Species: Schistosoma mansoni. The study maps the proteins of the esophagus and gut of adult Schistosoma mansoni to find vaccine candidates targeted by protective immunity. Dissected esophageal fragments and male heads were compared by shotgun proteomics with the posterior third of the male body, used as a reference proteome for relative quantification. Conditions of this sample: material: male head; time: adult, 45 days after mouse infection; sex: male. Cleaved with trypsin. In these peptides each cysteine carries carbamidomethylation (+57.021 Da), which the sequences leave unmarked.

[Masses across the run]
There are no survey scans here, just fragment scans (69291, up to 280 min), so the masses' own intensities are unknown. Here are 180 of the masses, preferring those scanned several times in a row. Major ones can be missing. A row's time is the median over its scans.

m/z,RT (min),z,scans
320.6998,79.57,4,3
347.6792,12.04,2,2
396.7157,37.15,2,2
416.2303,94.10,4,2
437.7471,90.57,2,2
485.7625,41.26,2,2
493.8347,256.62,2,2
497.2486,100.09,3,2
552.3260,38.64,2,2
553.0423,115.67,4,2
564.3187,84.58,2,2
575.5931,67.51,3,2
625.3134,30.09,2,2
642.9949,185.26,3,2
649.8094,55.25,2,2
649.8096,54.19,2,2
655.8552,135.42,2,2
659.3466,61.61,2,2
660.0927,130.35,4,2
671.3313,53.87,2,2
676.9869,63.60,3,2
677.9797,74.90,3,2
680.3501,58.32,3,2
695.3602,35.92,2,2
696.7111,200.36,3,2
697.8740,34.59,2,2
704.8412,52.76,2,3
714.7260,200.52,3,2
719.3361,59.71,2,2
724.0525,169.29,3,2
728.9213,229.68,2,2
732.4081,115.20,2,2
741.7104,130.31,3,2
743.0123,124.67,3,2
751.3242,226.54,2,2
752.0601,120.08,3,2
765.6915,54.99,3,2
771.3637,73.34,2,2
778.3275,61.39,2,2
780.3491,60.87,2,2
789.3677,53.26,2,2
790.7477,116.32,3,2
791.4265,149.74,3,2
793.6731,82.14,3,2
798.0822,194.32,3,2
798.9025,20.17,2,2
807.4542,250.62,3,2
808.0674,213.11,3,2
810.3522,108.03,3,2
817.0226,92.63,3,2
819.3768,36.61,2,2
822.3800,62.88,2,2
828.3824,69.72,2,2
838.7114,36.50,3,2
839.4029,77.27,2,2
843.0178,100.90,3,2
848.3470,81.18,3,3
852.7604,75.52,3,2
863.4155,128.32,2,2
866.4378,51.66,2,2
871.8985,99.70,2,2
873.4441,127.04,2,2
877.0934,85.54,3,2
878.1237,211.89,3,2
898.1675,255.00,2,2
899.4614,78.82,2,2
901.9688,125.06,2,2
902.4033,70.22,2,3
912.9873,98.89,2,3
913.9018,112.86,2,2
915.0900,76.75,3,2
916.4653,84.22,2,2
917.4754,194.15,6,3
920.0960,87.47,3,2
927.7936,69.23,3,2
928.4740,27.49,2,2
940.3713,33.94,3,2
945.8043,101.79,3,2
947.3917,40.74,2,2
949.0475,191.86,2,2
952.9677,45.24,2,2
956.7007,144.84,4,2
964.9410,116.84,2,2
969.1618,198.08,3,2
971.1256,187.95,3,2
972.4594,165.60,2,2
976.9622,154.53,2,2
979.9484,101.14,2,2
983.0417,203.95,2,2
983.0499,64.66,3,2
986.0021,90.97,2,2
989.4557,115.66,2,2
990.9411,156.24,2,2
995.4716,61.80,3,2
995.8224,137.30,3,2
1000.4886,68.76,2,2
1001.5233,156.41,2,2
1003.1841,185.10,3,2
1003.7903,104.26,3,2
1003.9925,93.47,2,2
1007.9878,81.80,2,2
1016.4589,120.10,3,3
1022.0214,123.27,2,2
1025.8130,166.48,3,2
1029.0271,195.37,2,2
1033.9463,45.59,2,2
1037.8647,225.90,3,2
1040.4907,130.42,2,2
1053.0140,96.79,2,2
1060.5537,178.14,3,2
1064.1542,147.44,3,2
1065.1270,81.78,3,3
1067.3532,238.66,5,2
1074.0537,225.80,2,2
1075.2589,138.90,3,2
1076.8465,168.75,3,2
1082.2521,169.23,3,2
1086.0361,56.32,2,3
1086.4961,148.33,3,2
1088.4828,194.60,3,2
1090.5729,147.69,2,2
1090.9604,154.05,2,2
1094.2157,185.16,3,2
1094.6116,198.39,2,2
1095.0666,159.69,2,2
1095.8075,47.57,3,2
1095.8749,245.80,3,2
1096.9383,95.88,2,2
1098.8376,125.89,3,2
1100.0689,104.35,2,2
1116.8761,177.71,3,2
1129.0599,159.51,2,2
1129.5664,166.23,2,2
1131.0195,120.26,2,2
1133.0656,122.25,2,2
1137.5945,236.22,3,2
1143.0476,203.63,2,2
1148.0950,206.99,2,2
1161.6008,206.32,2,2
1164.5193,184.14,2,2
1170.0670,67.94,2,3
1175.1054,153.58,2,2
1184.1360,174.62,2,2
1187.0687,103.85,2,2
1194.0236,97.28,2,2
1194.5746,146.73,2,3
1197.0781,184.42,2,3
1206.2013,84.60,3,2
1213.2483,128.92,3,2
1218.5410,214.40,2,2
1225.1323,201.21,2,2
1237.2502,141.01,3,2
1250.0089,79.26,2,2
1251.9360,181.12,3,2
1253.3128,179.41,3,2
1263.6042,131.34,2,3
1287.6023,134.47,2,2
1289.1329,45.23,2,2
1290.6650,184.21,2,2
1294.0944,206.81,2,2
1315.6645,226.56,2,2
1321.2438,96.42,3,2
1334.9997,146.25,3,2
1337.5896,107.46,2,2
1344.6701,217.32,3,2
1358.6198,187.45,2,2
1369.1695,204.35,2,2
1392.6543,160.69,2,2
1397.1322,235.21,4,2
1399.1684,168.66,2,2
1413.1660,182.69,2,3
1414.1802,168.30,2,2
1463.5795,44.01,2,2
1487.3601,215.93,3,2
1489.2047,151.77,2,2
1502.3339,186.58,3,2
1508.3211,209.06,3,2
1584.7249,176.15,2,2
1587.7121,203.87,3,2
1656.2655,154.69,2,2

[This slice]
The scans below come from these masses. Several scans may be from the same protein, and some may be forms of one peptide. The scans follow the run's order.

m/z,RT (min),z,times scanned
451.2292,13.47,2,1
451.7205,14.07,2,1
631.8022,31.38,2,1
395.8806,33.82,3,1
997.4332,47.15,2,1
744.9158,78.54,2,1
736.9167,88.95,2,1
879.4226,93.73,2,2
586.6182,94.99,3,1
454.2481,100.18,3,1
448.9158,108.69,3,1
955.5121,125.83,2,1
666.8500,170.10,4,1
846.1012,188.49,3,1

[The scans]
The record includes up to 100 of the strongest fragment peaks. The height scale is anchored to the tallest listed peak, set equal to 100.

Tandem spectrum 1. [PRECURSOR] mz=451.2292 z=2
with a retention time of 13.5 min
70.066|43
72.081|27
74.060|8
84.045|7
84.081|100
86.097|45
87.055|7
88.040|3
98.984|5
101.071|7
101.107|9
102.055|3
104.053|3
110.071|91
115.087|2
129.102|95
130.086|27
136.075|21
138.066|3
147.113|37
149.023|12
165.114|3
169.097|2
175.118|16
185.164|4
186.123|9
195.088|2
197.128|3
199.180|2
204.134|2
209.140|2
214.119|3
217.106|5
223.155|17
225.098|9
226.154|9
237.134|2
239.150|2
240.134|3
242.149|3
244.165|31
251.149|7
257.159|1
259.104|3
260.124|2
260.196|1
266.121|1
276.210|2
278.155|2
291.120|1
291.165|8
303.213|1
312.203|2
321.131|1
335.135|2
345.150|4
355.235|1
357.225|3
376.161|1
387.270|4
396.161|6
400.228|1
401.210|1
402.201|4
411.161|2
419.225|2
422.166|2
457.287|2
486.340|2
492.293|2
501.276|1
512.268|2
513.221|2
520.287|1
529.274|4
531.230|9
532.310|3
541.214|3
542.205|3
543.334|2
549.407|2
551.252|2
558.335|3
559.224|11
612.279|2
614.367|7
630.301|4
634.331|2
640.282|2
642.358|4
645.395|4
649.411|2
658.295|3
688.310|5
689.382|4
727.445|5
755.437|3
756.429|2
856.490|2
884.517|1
Labelled peaks: y1 +K = 147.113, y2 +P = 244.165, b2 +HS = 225.098, b4 +NG = 396.161, b5 +Y = 559.224, b6 +V = 658.295, y1-H2O = 129.102, y1-NH3 = 130.086, y2-H2O = 226.154, b3-H2O = 321.131, b5-H2O = 541.214, b6-H2O = 640.282, a5 = 531.230, a6 = 630.301, SNG internal = 259.104, NGY internal = 335.135, SNGY internal = 422.166, immonium P = 70.066, immonium V = 72.081, immonium K-NH3 = 84.081, immonium N = 87.055, immonium K = 101.107, immonium H = 110.071, immonium Y = 136.075
Candidate: HSNGYVPK, almost certain, 99%
Protein: DUF3421 domain-containing protein (G4V7P2)

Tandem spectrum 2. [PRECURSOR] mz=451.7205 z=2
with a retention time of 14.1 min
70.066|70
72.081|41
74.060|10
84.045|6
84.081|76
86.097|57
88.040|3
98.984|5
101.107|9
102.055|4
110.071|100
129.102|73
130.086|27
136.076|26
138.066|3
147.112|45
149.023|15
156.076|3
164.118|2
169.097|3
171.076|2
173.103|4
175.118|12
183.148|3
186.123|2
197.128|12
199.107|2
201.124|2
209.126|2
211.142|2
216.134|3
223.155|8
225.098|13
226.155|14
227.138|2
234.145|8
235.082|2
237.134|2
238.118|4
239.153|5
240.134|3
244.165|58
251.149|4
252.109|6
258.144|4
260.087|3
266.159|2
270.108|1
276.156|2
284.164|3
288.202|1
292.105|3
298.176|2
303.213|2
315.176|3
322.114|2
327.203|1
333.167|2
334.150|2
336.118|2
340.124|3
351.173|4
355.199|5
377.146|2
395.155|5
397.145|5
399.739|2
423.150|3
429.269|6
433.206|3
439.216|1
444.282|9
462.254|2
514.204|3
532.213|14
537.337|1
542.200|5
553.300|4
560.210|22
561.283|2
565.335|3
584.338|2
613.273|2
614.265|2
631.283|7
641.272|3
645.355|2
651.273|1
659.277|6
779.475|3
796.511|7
Against scan 1, this peptide measures about 0.98 Da heavier. The peaks in common include that scan's b2, y1 and y2. Moved by the same mass: that scan's b4 to 397.145, b5 to 560.210, b6 to 659.277.
Labelled peaks: y1 +K = 147.112, y2 +P = 244.165, b2 +HS = 225.098, b3 +N[+0.9840] = 340.124, b4 +G = 397.145, b5 +Y = 560.210, b6 +V = 659.277, y1-H2O = 129.102, y1-NH3 = 130.086, y2-H2O = 226.155, y2-NH3 = 227.138, b3-H2O = 322.114, b5-H2O = 542.200, b6-H2O = 641.272, a5 = 532.213, a6 = 631.283, VP internal = 197.128, SN[+0.9840]G internal = 260.087, N[+0.9840]GY internal = 336.118, SN[+0.9840]GY internal = 423.150, immonium P = 70.066, immonium V = 72.081, immonium K-NH3 = 84.081, immonium K = 101.107, immonium H = 110.071, immonium Y = 136.076
Candidate: HSN[+0.9840]GYVPK, almost certain, 99%
Protein: DUF3421 domain-containing protein (G4V7P2)

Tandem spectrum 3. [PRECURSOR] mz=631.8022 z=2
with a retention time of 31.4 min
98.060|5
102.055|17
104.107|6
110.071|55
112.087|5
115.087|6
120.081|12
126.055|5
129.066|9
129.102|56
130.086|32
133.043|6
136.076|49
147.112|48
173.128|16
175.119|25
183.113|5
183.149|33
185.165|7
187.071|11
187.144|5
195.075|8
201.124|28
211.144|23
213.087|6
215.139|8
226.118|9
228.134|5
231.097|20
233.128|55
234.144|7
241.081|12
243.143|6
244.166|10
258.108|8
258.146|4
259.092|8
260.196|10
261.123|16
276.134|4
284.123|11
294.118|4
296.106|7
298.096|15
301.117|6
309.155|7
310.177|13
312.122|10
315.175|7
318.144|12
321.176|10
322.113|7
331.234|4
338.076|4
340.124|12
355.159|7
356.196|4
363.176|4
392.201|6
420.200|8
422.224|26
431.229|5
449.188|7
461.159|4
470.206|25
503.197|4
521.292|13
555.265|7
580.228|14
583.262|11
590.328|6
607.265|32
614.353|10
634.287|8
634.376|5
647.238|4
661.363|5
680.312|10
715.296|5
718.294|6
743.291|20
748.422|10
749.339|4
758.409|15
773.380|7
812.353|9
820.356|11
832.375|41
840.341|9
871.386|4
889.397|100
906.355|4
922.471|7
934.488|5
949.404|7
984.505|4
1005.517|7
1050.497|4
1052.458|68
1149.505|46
Labelled peaks: y1 +K = 147.112, y2 +Y = 310.177, y3 +C = 470.206, y4 +H = 607.265, y6 +PQ = 832.375, y7 +G = 889.397, y8 +Y = 1052.458, y9 +P = 1149.505, b2 +LP = 211.144, b4 +YG = 431.229, y1-H2O = 129.102, y1-NH3 = 130.086, y5-NH3 = 718.294, b3-H2O = 356.196, a2 = 183.149, PQ internal = 226.118, PY-CO internal = 233.128, PY internal = 261.123, HC internal = 298.096, PYG internal = 318.144, PQH internal = 363.176, GPQH internal = 420.200, HCY internal = 461.159, PYGPQH internal = 680.312, immonium H = 110.071, immonium C(cam) = 133.043, immonium Y = 136.076
Candidate: LPYGPQHCYK, almost certain, 99%
Protein: DUF3421 domain-containing protein (G4V7P2)

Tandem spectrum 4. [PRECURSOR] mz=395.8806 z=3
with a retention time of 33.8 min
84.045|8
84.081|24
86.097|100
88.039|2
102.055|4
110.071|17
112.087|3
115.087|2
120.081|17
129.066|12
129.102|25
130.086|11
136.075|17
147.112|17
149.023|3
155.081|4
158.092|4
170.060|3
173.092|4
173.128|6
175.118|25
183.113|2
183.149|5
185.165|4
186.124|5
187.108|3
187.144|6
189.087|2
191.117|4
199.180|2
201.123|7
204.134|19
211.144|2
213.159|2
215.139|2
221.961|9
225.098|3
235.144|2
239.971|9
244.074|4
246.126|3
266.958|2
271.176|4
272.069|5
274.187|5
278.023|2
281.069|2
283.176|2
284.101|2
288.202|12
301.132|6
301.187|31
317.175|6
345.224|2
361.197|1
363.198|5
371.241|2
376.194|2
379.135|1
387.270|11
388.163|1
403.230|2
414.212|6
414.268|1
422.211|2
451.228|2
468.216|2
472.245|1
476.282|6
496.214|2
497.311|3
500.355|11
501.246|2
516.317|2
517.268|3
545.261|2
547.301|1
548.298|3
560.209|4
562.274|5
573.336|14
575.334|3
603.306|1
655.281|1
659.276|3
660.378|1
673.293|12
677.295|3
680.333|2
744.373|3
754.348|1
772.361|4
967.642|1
Labelled peaks: y1 +K = 147.112, y2 +G = 204.134, y3 +P = 301.187, y4 +I = 414.268, b3 +IYH = 414.212, b4 +S = 501.246, b6 +GD = 673.293, b7 +V = 772.361, y1-H2O = 129.102, y1-NH3 = 130.086, y2-H2O = 186.124, y2-NH3 = 187.108, y3-H2O = 283.176, b6-H2O = 655.281, b7-H2O = 754.348, YHS internal = 388.163, immonium K-NH3 = 84.081, immonium L/I = 86.097, immonium D = 88.039, immonium H = 110.071, immonium Y = 136.075
Candidate: IYHSGDVIPGK, almost certain, 99%
Protein: DUF3421 domain-containing protein (G4V7P2)

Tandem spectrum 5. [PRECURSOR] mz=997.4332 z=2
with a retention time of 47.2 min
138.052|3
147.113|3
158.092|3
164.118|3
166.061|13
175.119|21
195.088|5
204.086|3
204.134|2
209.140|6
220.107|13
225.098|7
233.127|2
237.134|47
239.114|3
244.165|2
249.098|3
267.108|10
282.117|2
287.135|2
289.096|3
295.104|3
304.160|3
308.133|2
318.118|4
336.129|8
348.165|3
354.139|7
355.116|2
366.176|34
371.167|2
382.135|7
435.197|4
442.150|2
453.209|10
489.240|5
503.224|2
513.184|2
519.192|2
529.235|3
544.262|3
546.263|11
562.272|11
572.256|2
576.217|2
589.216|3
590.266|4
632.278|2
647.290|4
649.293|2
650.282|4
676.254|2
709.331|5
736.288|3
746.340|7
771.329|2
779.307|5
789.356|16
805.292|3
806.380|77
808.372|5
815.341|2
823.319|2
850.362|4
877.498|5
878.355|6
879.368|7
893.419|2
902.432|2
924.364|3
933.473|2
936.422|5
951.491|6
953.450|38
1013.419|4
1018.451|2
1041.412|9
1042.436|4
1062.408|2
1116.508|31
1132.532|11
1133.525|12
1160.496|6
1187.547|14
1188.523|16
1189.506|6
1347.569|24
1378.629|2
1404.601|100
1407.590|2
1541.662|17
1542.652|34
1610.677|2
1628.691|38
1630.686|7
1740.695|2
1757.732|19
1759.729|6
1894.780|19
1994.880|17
Labelled peaks: y1 +R = 175.119, y2 +E = 304.160, y4 +GQ = 489.240, y5 +G = 546.263, y6 +Y = 709.331, y7 +P = 806.380, y8 +F = 953.450, y9 +Y = 1116.508, y10 +A = 1187.547, y11 +C = 1347.569, y12 +G = 1404.601, y13 +H = 1541.662, y13++ = 771.329, y14 +S = 1628.691, y15 +E = 1757.732, y15++ = 879.368, y16 +H = 1894.780, b2 +VH = 237.134, b3 +E = 366.176, b4 +S = 453.209, b5 +H = 590.266, b6 +G = 647.290, b8 +CA = 878.355, b9 +Y = 1041.412, y1-NH3 = 158.092, y2-NH3 = 287.135, y5-NH3 = 529.235, y7-NH3 = 789.356, y8-NH3 = 936.422, y14-H2O = 1610.677, y15-NH3 = 1740.695, b3-H2O = 348.165, b4-H2O = 435.197, b5-H2O = 572.256, a2 = 209.140, a5 = 562.272, a8 = 850.362, a9 = 1013.419, HG internal = 195.088, SH internal = 225.098, HE-CO internal = 239.114, HE-H2O internal = 249.098, HE internal = 267.108, SHG internal = 282.117, GCA internal = 289.096, HES-H2O internal = 336.129, HES internal = 354.139, HGC internal = 355.116, SHGC internal = 442.150, PYGGQ internal = 503.224
Candidate: VHESHGCAYFPYGGQER, almost certain, 99%
Protein: DUF3421 domain-containing protein (G4V7P2)

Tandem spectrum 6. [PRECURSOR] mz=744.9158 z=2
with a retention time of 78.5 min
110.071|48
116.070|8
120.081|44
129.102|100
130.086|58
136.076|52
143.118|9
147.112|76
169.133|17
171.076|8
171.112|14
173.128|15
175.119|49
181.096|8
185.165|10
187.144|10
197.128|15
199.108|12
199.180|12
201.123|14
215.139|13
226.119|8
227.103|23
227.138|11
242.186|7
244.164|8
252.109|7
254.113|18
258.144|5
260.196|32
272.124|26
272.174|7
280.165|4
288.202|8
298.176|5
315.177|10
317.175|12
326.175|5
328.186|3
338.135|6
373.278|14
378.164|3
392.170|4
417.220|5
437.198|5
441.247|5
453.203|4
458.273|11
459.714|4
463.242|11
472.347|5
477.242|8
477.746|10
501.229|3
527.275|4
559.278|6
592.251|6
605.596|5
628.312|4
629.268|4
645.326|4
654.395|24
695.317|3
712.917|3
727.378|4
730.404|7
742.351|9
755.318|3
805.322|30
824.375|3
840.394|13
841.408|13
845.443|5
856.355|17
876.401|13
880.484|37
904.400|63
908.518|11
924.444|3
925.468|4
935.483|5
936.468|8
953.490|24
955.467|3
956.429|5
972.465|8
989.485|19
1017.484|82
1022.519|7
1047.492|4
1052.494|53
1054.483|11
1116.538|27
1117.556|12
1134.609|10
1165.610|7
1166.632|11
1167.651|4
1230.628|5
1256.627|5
Labelled peaks: y1 +K = 147.112, y2 +I = 260.196, y3 +L = 373.278, y4 +V = 472.347, b6 = 805.322, b7 +V = 904.400, b8 +L = 1017.484, b9 +V = 1116.538, y1-H2O = 129.102, y1-NH3 = 130.086, y2-H2O = 242.186, b4-CH4SO = 463.242, b7-CH4SO = 840.394, a7 = 876.401, a8 = 989.485, precursor-CH4SO++ = 712.917, DVL internal = 328.186, YDV internal = 378.164, immonium H = 110.071, immonium Y = 136.076
Candidate: KM[+15.9949]NHYDVLVLIK, almost certain, 98%
Protein: DUF3421 domain-containing protein (G4V7P2)

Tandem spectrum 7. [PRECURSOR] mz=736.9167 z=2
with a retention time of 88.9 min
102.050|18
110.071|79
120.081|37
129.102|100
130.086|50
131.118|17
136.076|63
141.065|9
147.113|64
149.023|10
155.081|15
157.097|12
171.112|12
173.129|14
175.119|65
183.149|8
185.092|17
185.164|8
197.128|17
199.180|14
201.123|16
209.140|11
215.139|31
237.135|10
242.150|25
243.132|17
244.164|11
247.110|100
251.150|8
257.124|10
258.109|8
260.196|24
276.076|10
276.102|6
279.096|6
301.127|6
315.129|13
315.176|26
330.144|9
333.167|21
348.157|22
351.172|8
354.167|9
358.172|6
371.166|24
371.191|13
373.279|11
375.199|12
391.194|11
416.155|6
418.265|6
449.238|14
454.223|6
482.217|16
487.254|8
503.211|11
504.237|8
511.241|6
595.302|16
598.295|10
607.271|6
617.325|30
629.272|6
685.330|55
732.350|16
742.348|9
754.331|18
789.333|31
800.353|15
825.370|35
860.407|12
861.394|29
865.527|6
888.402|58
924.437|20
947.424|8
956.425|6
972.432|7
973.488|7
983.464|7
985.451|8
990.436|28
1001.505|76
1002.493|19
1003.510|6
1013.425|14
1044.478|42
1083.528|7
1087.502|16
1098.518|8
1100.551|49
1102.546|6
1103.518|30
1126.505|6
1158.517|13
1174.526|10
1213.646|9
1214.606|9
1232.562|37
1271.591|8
Compared with scan 6, this peptide measures about 16.00 Da lighter. Recurring here: that scan's y1, y2 and y3. Moved by the same mass: scan 6's b6 to 789.333, b7 to 888.402, b9 to 1100.551.
Labelled peaks: y1 +K = 147.113, y2 +I = 260.196, y3 +L = 373.279, b4 = 511.241, b6 +YD = 789.333, b7 +V = 888.402, b9 +LV = 1100.551, b10 +L = 1213.646, y1-H2O = 129.102, y1-NH3 = 130.086, b8-H2O = 983.464, b9-NH3 = 1083.528, a7 = 860.407, HYD internal = 416.155, immonium H = 110.071, immonium Y = 136.076
Candidate: KMNHYDVLVLIK, almost certain, 99%
Protein: DUF3421 domain-containing protein (G4V7P2)

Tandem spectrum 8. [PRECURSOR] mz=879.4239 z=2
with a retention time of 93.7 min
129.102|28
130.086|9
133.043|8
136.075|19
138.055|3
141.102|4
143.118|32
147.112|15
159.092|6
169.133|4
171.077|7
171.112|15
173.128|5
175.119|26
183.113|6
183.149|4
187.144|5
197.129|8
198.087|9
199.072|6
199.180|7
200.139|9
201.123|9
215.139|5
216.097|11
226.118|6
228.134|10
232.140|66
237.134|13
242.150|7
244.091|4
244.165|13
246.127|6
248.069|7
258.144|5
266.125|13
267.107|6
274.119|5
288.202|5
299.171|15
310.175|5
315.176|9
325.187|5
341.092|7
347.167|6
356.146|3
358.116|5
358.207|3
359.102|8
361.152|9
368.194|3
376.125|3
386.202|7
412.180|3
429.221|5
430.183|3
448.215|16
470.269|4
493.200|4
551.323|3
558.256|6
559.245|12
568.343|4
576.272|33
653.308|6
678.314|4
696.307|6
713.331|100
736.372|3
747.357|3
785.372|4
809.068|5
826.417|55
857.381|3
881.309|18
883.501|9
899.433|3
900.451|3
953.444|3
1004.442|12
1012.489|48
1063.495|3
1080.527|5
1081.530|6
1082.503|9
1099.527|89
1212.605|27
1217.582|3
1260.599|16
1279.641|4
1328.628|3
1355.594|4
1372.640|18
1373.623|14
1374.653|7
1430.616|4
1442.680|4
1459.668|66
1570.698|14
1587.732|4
Labelled peaks: y1 +R = 175.119, y2 +G = 232.140, y3 +D = 347.167, y4 +T = 448.215, y5 +Q = 576.272, y6 +H = 713.331, y7 +I = 826.417, y8 +W = 1012.489, y9 +S = 1099.527, y10 +L = 1212.605, y11 +C = 1372.640, y12 +S = 1459.668, y13 +Q = 1587.732, b2 +GI = 171.112, b3 +Q = 299.171, b4 +S = 386.202, y5-NH3 = 559.245, y6-NH3 = 696.307, y9-NH3 = 1082.503, y11-NH3++ = 678.314, y13-NH3 = 1570.698, b4-H2O = 368.194, a2 = 143.118, a4 = 358.207, LS-CO internal = 173.128, LS-H2O internal = 183.113, QS-H2O internal = 198.087, LS internal = 201.123, QS internal = 216.097, IQ internal = 242.150, SC internal = 248.069, HQ internal = 266.125, SW internal = 274.119, QSC-H2O internal = 358.116, SCL internal = 361.152, QSC internal = 376.125, immonium C(cam) = 133.043, immonium W = 159.092
Candidate: GIQSCLSWIHQTDGR, almost certain, 99%
Protein: DUF3421 domain-containing protein (G4V7P2)

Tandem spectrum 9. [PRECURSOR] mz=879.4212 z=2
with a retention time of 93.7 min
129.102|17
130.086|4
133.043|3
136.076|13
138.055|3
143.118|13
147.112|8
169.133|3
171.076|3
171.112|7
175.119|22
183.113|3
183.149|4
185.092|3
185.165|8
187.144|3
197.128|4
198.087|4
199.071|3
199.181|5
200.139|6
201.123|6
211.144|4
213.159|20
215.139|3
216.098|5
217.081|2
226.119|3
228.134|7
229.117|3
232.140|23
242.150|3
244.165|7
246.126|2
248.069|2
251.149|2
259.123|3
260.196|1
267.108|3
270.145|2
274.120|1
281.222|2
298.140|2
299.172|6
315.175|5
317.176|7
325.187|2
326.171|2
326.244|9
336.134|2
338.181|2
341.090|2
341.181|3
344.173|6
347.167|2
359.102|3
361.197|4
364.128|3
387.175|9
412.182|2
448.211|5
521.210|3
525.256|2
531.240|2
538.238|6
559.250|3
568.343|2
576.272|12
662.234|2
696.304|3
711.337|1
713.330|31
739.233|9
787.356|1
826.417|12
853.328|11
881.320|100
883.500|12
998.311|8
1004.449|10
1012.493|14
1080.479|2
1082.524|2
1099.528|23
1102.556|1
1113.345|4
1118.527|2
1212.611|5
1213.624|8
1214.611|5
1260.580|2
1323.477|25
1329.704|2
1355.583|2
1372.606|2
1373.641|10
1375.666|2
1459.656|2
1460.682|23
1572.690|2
The same precursor as scan 8 and at about the same time. The peaks in common include that scan's y3, y4, y5, y6, y7, y8, y9 and y10.
Labelled peaks: y1 +R = 175.119, y2 +G = 232.140, y3 +D = 347.167, y4 +T = 448.211, y5 +Q = 576.272, y6 +H = 713.330, y7 +I = 826.417, y8 +W = 1012.493, y9 +S = 1099.528, y10 +L = 1212.611, b2 +GI = 171.112, b3 +Q = 299.172, y5-NH3 = 559.250, y6-NH3 = 696.304, a2 = 143.118, immonium C(cam) = 133.043
Candidate: GIQSCLSWIHQTDGR, almost certain, 99%
Protein: DUF3421 domain-containing protein (G4V7P2)

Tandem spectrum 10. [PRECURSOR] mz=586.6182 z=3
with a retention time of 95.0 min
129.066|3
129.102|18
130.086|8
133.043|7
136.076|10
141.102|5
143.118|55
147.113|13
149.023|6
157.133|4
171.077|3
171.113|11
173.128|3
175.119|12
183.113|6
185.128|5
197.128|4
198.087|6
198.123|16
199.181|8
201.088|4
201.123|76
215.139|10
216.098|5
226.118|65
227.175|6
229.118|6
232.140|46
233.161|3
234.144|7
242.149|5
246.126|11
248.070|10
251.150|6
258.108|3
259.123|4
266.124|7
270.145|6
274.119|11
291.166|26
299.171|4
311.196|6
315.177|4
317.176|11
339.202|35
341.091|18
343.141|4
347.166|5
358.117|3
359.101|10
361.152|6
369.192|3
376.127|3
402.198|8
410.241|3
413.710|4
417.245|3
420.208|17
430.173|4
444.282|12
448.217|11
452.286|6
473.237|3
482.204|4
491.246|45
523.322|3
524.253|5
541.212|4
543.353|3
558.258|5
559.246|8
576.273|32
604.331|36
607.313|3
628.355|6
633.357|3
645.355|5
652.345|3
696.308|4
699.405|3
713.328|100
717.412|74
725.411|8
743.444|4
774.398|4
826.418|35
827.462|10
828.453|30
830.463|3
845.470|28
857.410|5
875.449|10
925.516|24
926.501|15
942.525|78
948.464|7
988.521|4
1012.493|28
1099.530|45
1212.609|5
Same neutral mass as scan 8, in a different charge state. Shared peaks include scan 8's y3, y4, y5, y6, y7, y8, y9 and y10.
Labelled peaks: y1 +R = 175.119, y2 +G = 232.140, y3 +D = 347.166, y4 +T = 448.217, y5 +Q = 576.273, y6 +H = 713.328, y7 +I = 826.418, y7++ = 413.710, y8 +W = 1012.493, y9 +S = 1099.530, y10 +L = 1212.609, b2 +GI = 171.113, b3 +Q = 299.171, y4-NH3++ = 216.098, y5-H2O = 558.258, y5-NH3 = 559.246, y6-NH3 = 696.308, a2 = 143.118, SCL-H2O internal = 343.141, QSC-H2O internal = 358.117, SCL internal = 361.152, QSC internal = 376.127, immonium C(cam) = 133.043
Candidate: GIQSCLSWIHQTDGR, almost certain, 99%
Protein: DUF3421 domain-containing protein (G4V7P2)

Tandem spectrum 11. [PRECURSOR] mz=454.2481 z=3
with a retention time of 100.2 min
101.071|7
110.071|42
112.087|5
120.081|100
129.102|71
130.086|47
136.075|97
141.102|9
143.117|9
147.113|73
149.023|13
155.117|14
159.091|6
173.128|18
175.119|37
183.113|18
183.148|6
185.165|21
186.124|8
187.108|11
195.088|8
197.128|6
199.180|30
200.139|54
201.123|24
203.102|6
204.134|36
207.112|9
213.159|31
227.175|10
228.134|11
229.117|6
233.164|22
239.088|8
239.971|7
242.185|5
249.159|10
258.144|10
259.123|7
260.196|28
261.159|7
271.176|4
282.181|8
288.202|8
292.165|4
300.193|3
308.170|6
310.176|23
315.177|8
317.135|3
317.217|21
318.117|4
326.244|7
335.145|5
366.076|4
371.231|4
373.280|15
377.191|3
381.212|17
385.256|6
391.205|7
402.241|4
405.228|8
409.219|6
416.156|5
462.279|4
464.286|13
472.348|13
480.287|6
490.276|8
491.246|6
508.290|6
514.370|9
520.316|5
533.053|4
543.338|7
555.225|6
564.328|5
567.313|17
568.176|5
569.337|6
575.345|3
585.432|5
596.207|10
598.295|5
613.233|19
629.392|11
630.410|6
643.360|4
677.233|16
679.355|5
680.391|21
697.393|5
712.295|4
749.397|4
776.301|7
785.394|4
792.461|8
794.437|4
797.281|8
Relative to scan 6, this peptide measures about 128.09 Da lighter. Recurring here: scan 6's y1, y2, y3 and y4. Moved by the same mass: that scan's b6 to 677.233 (b5 here), b7 to 776.301 (b6 here).
Labelled peaks: y1 +K = 147.113, y2 +I = 260.196, y3 +L = 373.280, y4 +V = 472.348, y5 +L = 585.432, b5 = 677.233, b6 +V = 776.301, y1-H2O = 129.102, y1-NH3 = 130.086, y2-H2O = 242.185, b3-CH4SO = 335.145, b5-CH4SO = 613.233, LVL internal = 326.244, HYD internal = 416.156, YDVL internal = 491.246, immonium H = 110.071, immonium Y = 136.075
Candidate: M[+15.9949]NHYDVLVLIK, almost certain, 99%
Protein: DUF3421 domain-containing protein (G4V7P2)

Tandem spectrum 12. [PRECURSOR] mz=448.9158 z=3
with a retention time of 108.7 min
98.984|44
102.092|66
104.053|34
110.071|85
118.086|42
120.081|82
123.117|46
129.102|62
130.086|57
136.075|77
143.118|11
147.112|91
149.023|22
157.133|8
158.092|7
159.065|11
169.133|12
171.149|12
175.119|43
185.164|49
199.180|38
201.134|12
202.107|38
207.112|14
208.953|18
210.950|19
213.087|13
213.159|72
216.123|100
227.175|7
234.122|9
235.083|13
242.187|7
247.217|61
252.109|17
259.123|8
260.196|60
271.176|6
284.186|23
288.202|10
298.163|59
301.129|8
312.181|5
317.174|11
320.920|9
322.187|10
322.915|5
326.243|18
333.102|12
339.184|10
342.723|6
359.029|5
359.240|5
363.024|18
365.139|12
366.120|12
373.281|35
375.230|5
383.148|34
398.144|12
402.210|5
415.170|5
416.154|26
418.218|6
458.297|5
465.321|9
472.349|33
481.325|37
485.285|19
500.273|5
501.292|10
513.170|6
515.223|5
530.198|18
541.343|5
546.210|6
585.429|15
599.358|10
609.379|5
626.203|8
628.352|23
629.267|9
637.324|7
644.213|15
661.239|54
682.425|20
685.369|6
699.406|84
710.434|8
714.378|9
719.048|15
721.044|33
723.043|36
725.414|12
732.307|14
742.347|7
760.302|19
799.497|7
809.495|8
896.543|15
Compared with scan 11, the neutral mass is about 16.00 Da lighter. Recurring here: that scan's y1, y2, y3, y4 and y5. Shifted by that mass: scan 11's b5 to 661.239, b6 to 760.302.
Labelled peaks: y1 +K = 147.112, y2 +I = 260.196, y3 +L = 373.281, y4 +V = 472.349, y5 +L = 585.429, b3 +MNH = 383.148, b4 +Y = 546.210, b5 +D = 661.239, b6 +V = 760.302, y1-H2O = 129.102, y1-NH3 = 130.086, y2-H2O = 242.187, b3-H2O = 365.139, b3-NH3 = 366.120, b5-NH3 = 644.213, a6 = 732.307, LVL internal = 326.243, NHY internal = 415.170, HYD internal = 416.154, HYDV internal = 515.223, NHYD internal = 530.198, immonium M = 104.053, immonium H = 110.071, immonium Y = 136.075
Candidate: MNHYDVLVLIK, almost certain, 99%
Protein: DUF3421 domain-containing protein (G4V7P2)

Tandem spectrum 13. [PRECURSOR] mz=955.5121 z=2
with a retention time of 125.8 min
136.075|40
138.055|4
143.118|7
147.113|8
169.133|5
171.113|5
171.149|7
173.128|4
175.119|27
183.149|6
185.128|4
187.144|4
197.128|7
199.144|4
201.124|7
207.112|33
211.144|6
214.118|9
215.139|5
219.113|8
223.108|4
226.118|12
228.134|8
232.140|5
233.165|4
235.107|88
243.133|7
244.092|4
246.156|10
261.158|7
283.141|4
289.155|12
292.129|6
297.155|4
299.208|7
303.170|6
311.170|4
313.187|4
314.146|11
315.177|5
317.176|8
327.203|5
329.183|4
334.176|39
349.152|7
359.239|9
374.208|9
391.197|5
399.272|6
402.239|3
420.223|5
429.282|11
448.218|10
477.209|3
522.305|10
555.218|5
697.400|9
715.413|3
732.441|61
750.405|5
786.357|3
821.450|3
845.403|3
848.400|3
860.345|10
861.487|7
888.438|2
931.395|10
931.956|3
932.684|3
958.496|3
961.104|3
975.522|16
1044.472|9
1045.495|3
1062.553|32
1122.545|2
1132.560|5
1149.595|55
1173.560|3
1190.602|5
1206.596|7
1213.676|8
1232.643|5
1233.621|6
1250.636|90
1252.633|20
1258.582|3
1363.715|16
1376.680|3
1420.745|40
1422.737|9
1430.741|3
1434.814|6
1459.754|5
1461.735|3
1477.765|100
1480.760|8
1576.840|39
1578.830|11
Labelled peaks: y1 +R = 175.119, y2 +A = 246.156, y3 +I = 359.239, y4 +Y = 522.305, y6 +PL = 732.441, y7 +E = 861.487, y8 +N = 975.522, y9 +S = 1062.553, y10 +S = 1149.595, y11 +T = 1250.636, y12 +I = 1363.715, y13 +G = 1420.745, y14 +G = 1477.765, y15 +V = 1576.840, b2 +YA = 235.107, b3 +V = 334.176, y6-NH3 = 715.413, y8-NH3 = 958.496, y10-NH3 = 1132.560, y11-H2O = 1232.643, y11-NH3 = 1233.621, y14-H2O = 1459.754, b13-NH3 = 1258.582, a2 = 207.112, AV-CO internal = 143.118, AV internal = 171.113, VV-CO internal = 171.149, PL-CO internal = 183.149, IA internal = 185.128, IT-CO internal = 187.144, IT-H2O internal = 197.128, VV internal = 199.144, PL internal = 211.144, VGG internal = 214.118, IT internal = 215.139, GGI internal = 228.134, NE internal = 244.092, VVGG internal = 313.187, AVVG internal = 327.203, GGIT internal = 329.183, PLY internal = 374.208, immonium Y = 136.075
Candidate: YAVVGGITSSNEPLYIAR, highly likely, 90%
Protein: DUF3421 domain-containing protein (G4V7P2)

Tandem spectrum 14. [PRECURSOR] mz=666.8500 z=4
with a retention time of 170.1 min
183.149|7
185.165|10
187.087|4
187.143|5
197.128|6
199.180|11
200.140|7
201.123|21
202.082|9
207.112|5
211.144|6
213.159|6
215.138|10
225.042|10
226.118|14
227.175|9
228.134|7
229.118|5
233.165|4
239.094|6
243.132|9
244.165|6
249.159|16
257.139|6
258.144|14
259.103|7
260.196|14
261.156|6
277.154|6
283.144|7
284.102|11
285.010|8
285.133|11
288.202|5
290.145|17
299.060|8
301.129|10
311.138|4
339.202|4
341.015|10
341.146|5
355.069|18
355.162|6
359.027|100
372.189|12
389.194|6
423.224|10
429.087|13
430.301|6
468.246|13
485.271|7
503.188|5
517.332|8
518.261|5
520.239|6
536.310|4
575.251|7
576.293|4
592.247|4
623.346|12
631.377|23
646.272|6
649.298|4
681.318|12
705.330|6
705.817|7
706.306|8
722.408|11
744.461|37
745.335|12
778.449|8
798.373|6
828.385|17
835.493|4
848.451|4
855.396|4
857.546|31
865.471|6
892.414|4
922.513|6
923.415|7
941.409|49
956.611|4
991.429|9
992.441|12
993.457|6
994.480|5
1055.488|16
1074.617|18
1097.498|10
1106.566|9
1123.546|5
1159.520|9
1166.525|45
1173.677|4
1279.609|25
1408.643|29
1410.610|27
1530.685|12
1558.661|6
Labelled peaks: y2 +LK = 260.196, y3++ +I = 187.143, y4 +G = 430.301, y5 +S = 517.332, y6 +N = 631.377, y7 +L = 744.461, y8 +L = 857.546, y9 +V = 956.611, b4 = 576.293, b7 +SYD = 941.409, b9 +PQ = 1166.525, b10 +L = 1279.609, b11 +E = 1408.643, b9-NH3++ = 575.251, SGI internal = 258.144, NSG internal = 259.103, PQL internal = 339.202, DPQ internal = 341.146, LNSG internal = 372.189, PQLE internal = 468.246, HSYD internal = 503.188
Candidate: KFYHSYDPQLEWNVLLNSGILK, almost certain, 99%
Protein: COX6C domain-containing protein (G4LX46)
Likely co-fragmented peptide: HFGSYVTHETHNFIYFYLDDR, charge 4, m/z 666.06; its peaks: b2 = 285.133, y2 = 290.145, b5 = 592.247, y5 = 681.318, y6 = 828.385, b10 = 1159.520, b12 = 1410.610

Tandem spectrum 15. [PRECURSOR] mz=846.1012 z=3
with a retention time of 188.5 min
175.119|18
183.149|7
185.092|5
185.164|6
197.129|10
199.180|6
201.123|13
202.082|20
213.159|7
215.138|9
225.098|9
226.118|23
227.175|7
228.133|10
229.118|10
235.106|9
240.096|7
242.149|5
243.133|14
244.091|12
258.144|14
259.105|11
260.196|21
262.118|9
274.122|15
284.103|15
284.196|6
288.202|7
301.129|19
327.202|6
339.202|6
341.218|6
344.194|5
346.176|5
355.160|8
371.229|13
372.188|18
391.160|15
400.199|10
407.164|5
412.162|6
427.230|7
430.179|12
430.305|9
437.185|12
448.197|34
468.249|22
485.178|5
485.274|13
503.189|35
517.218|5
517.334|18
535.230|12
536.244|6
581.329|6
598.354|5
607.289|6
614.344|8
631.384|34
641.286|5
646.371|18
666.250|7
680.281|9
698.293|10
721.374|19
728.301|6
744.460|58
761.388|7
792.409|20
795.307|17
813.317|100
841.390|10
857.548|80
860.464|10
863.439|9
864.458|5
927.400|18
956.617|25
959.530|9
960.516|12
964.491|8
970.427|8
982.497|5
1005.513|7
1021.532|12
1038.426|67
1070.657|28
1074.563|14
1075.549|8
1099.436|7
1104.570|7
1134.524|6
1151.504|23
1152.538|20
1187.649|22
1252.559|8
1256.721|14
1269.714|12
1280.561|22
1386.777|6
Against scan 14, this peptide measures about 128.09 Da lighter. Recurring here: that scan's y2, y4, y5, y6, y7, y8 and y9. Moved by the same mass: that scan's b4 to 448.197 (b3 here), b7 to 813.317 (b6 here), b9 to 1038.426 (b8 here), b10 to 1151.504 (b9 here), b11 to 1280.561 (b10 here).
Labelled peaks: y2 +LK = 260.196, y4 +GI = 430.305, y5 +S = 517.334, y6 +N = 631.384, y7 +L = 744.460, y8 +L = 857.548, y9 +V = 956.617, y10 +N = 1070.657, y11 +W = 1256.721, b3 +FYH = 448.197, b4 +S = 535.230, b5 +Y = 698.293, b6 +D = 813.317, b6++ = 407.164, b8 +PQ = 1038.426, b9 +L = 1151.504, b10 +E = 1280.561, y6-NH3 = 614.344, y19-H2O++ = 1104.570, b3-H2O = 430.179, b4-H2O = 517.218, b5-H2O = 680.281, b6-H2O = 795.307, a10 = 1252.559, VL-CO internal = 185.164, LL-CO internal = 199.180, NS internal = 202.082, VL internal = 213.159, LE-CO internal = 215.138, HS internal = 225.098, PQ internal = 226.118, LL internal = 227.175, LN internal = 228.133, QL internal = 242.149, LE internal = 243.133, SGI internal = 258.144, NSG internal = 259.105, GIL internal = 284.196, YH internal = 301.129, NVL internal = 327.202, PQL internal = 339.202, LLN internal = 341.218, SGIL internal = 371.229, LNSG internal = 372.188, WNV internal = 400.199, HSYD internal = 503.189
Candidate: FYHSYDPQLEWNVLLNSGILK, almost certain, 99%
Protein: COX6C domain-containing protein (G4LX46)

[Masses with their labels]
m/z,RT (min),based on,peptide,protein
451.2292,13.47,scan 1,HSNGYVPK,DUF3421 domain-containing protein (G4V7P2)
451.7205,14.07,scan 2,HSN[+0.9840]GYVPK,DUF3421 domain-containing protein (G4V7P2)
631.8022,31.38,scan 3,LPYGPQHCYK,DUF3421 domain-containing protein (G4V7P2)
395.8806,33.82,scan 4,IYHSGDVIPGK,DUF3421 domain-containing protein (G4V7P2)
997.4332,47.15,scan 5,VHESHGCAYFPYGGQER,DUF3421 domain-containing protein (G4V7P2)
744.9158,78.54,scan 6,KM[+15.9949]NHYDVLVLIK,DUF3421 domain-containing protein (G4V7P2)
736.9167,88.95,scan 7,KMNHYDVLVLIK,DUF3421 domain-containing protein (G4V7P2)
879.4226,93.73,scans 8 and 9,GIQSCLSWIHQTDGR,DUF3421 domain-containing protein (G4V7P2)
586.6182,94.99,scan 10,GIQSCLSWIHQTDGR,DUF3421 domain-containing protein (G4V7P2)
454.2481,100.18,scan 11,M[+15.9949]NHYDVLVLIK,DUF3421 domain-containing protein (G4V7P2)
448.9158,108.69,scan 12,MNHYDVLVLIK,DUF3421 domain-containing protein (G4V7P2)
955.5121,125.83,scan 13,YAVVGGITSSNEPLYIAR,DUF3421 domain-containing protein (G4V7P2)
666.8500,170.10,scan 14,KFYHSYDPQLEWNVLLNSGILK,COX6C domain-containing protein (G4LX46)
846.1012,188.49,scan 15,FYHSYDPQLEWNVLLNSGILK,COX6C domain-containing protein (G4LX46)

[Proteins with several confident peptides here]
- Scans 1, 2, 3, 4, 5, 6, 7, 8, 9, 10, 11, 12 and 13: 8 peptides of DUF3421 domain-containing protein (G4V7P2). These scans cover residues 7-21, 38-48, 78-87, 91-116 and 128-156 of its 156 residues.
- Scans 14 and 15: 2 peptides of COX6C domain-containing protein (G4LX46). These scans cover residues 46-67 of its 80 residues.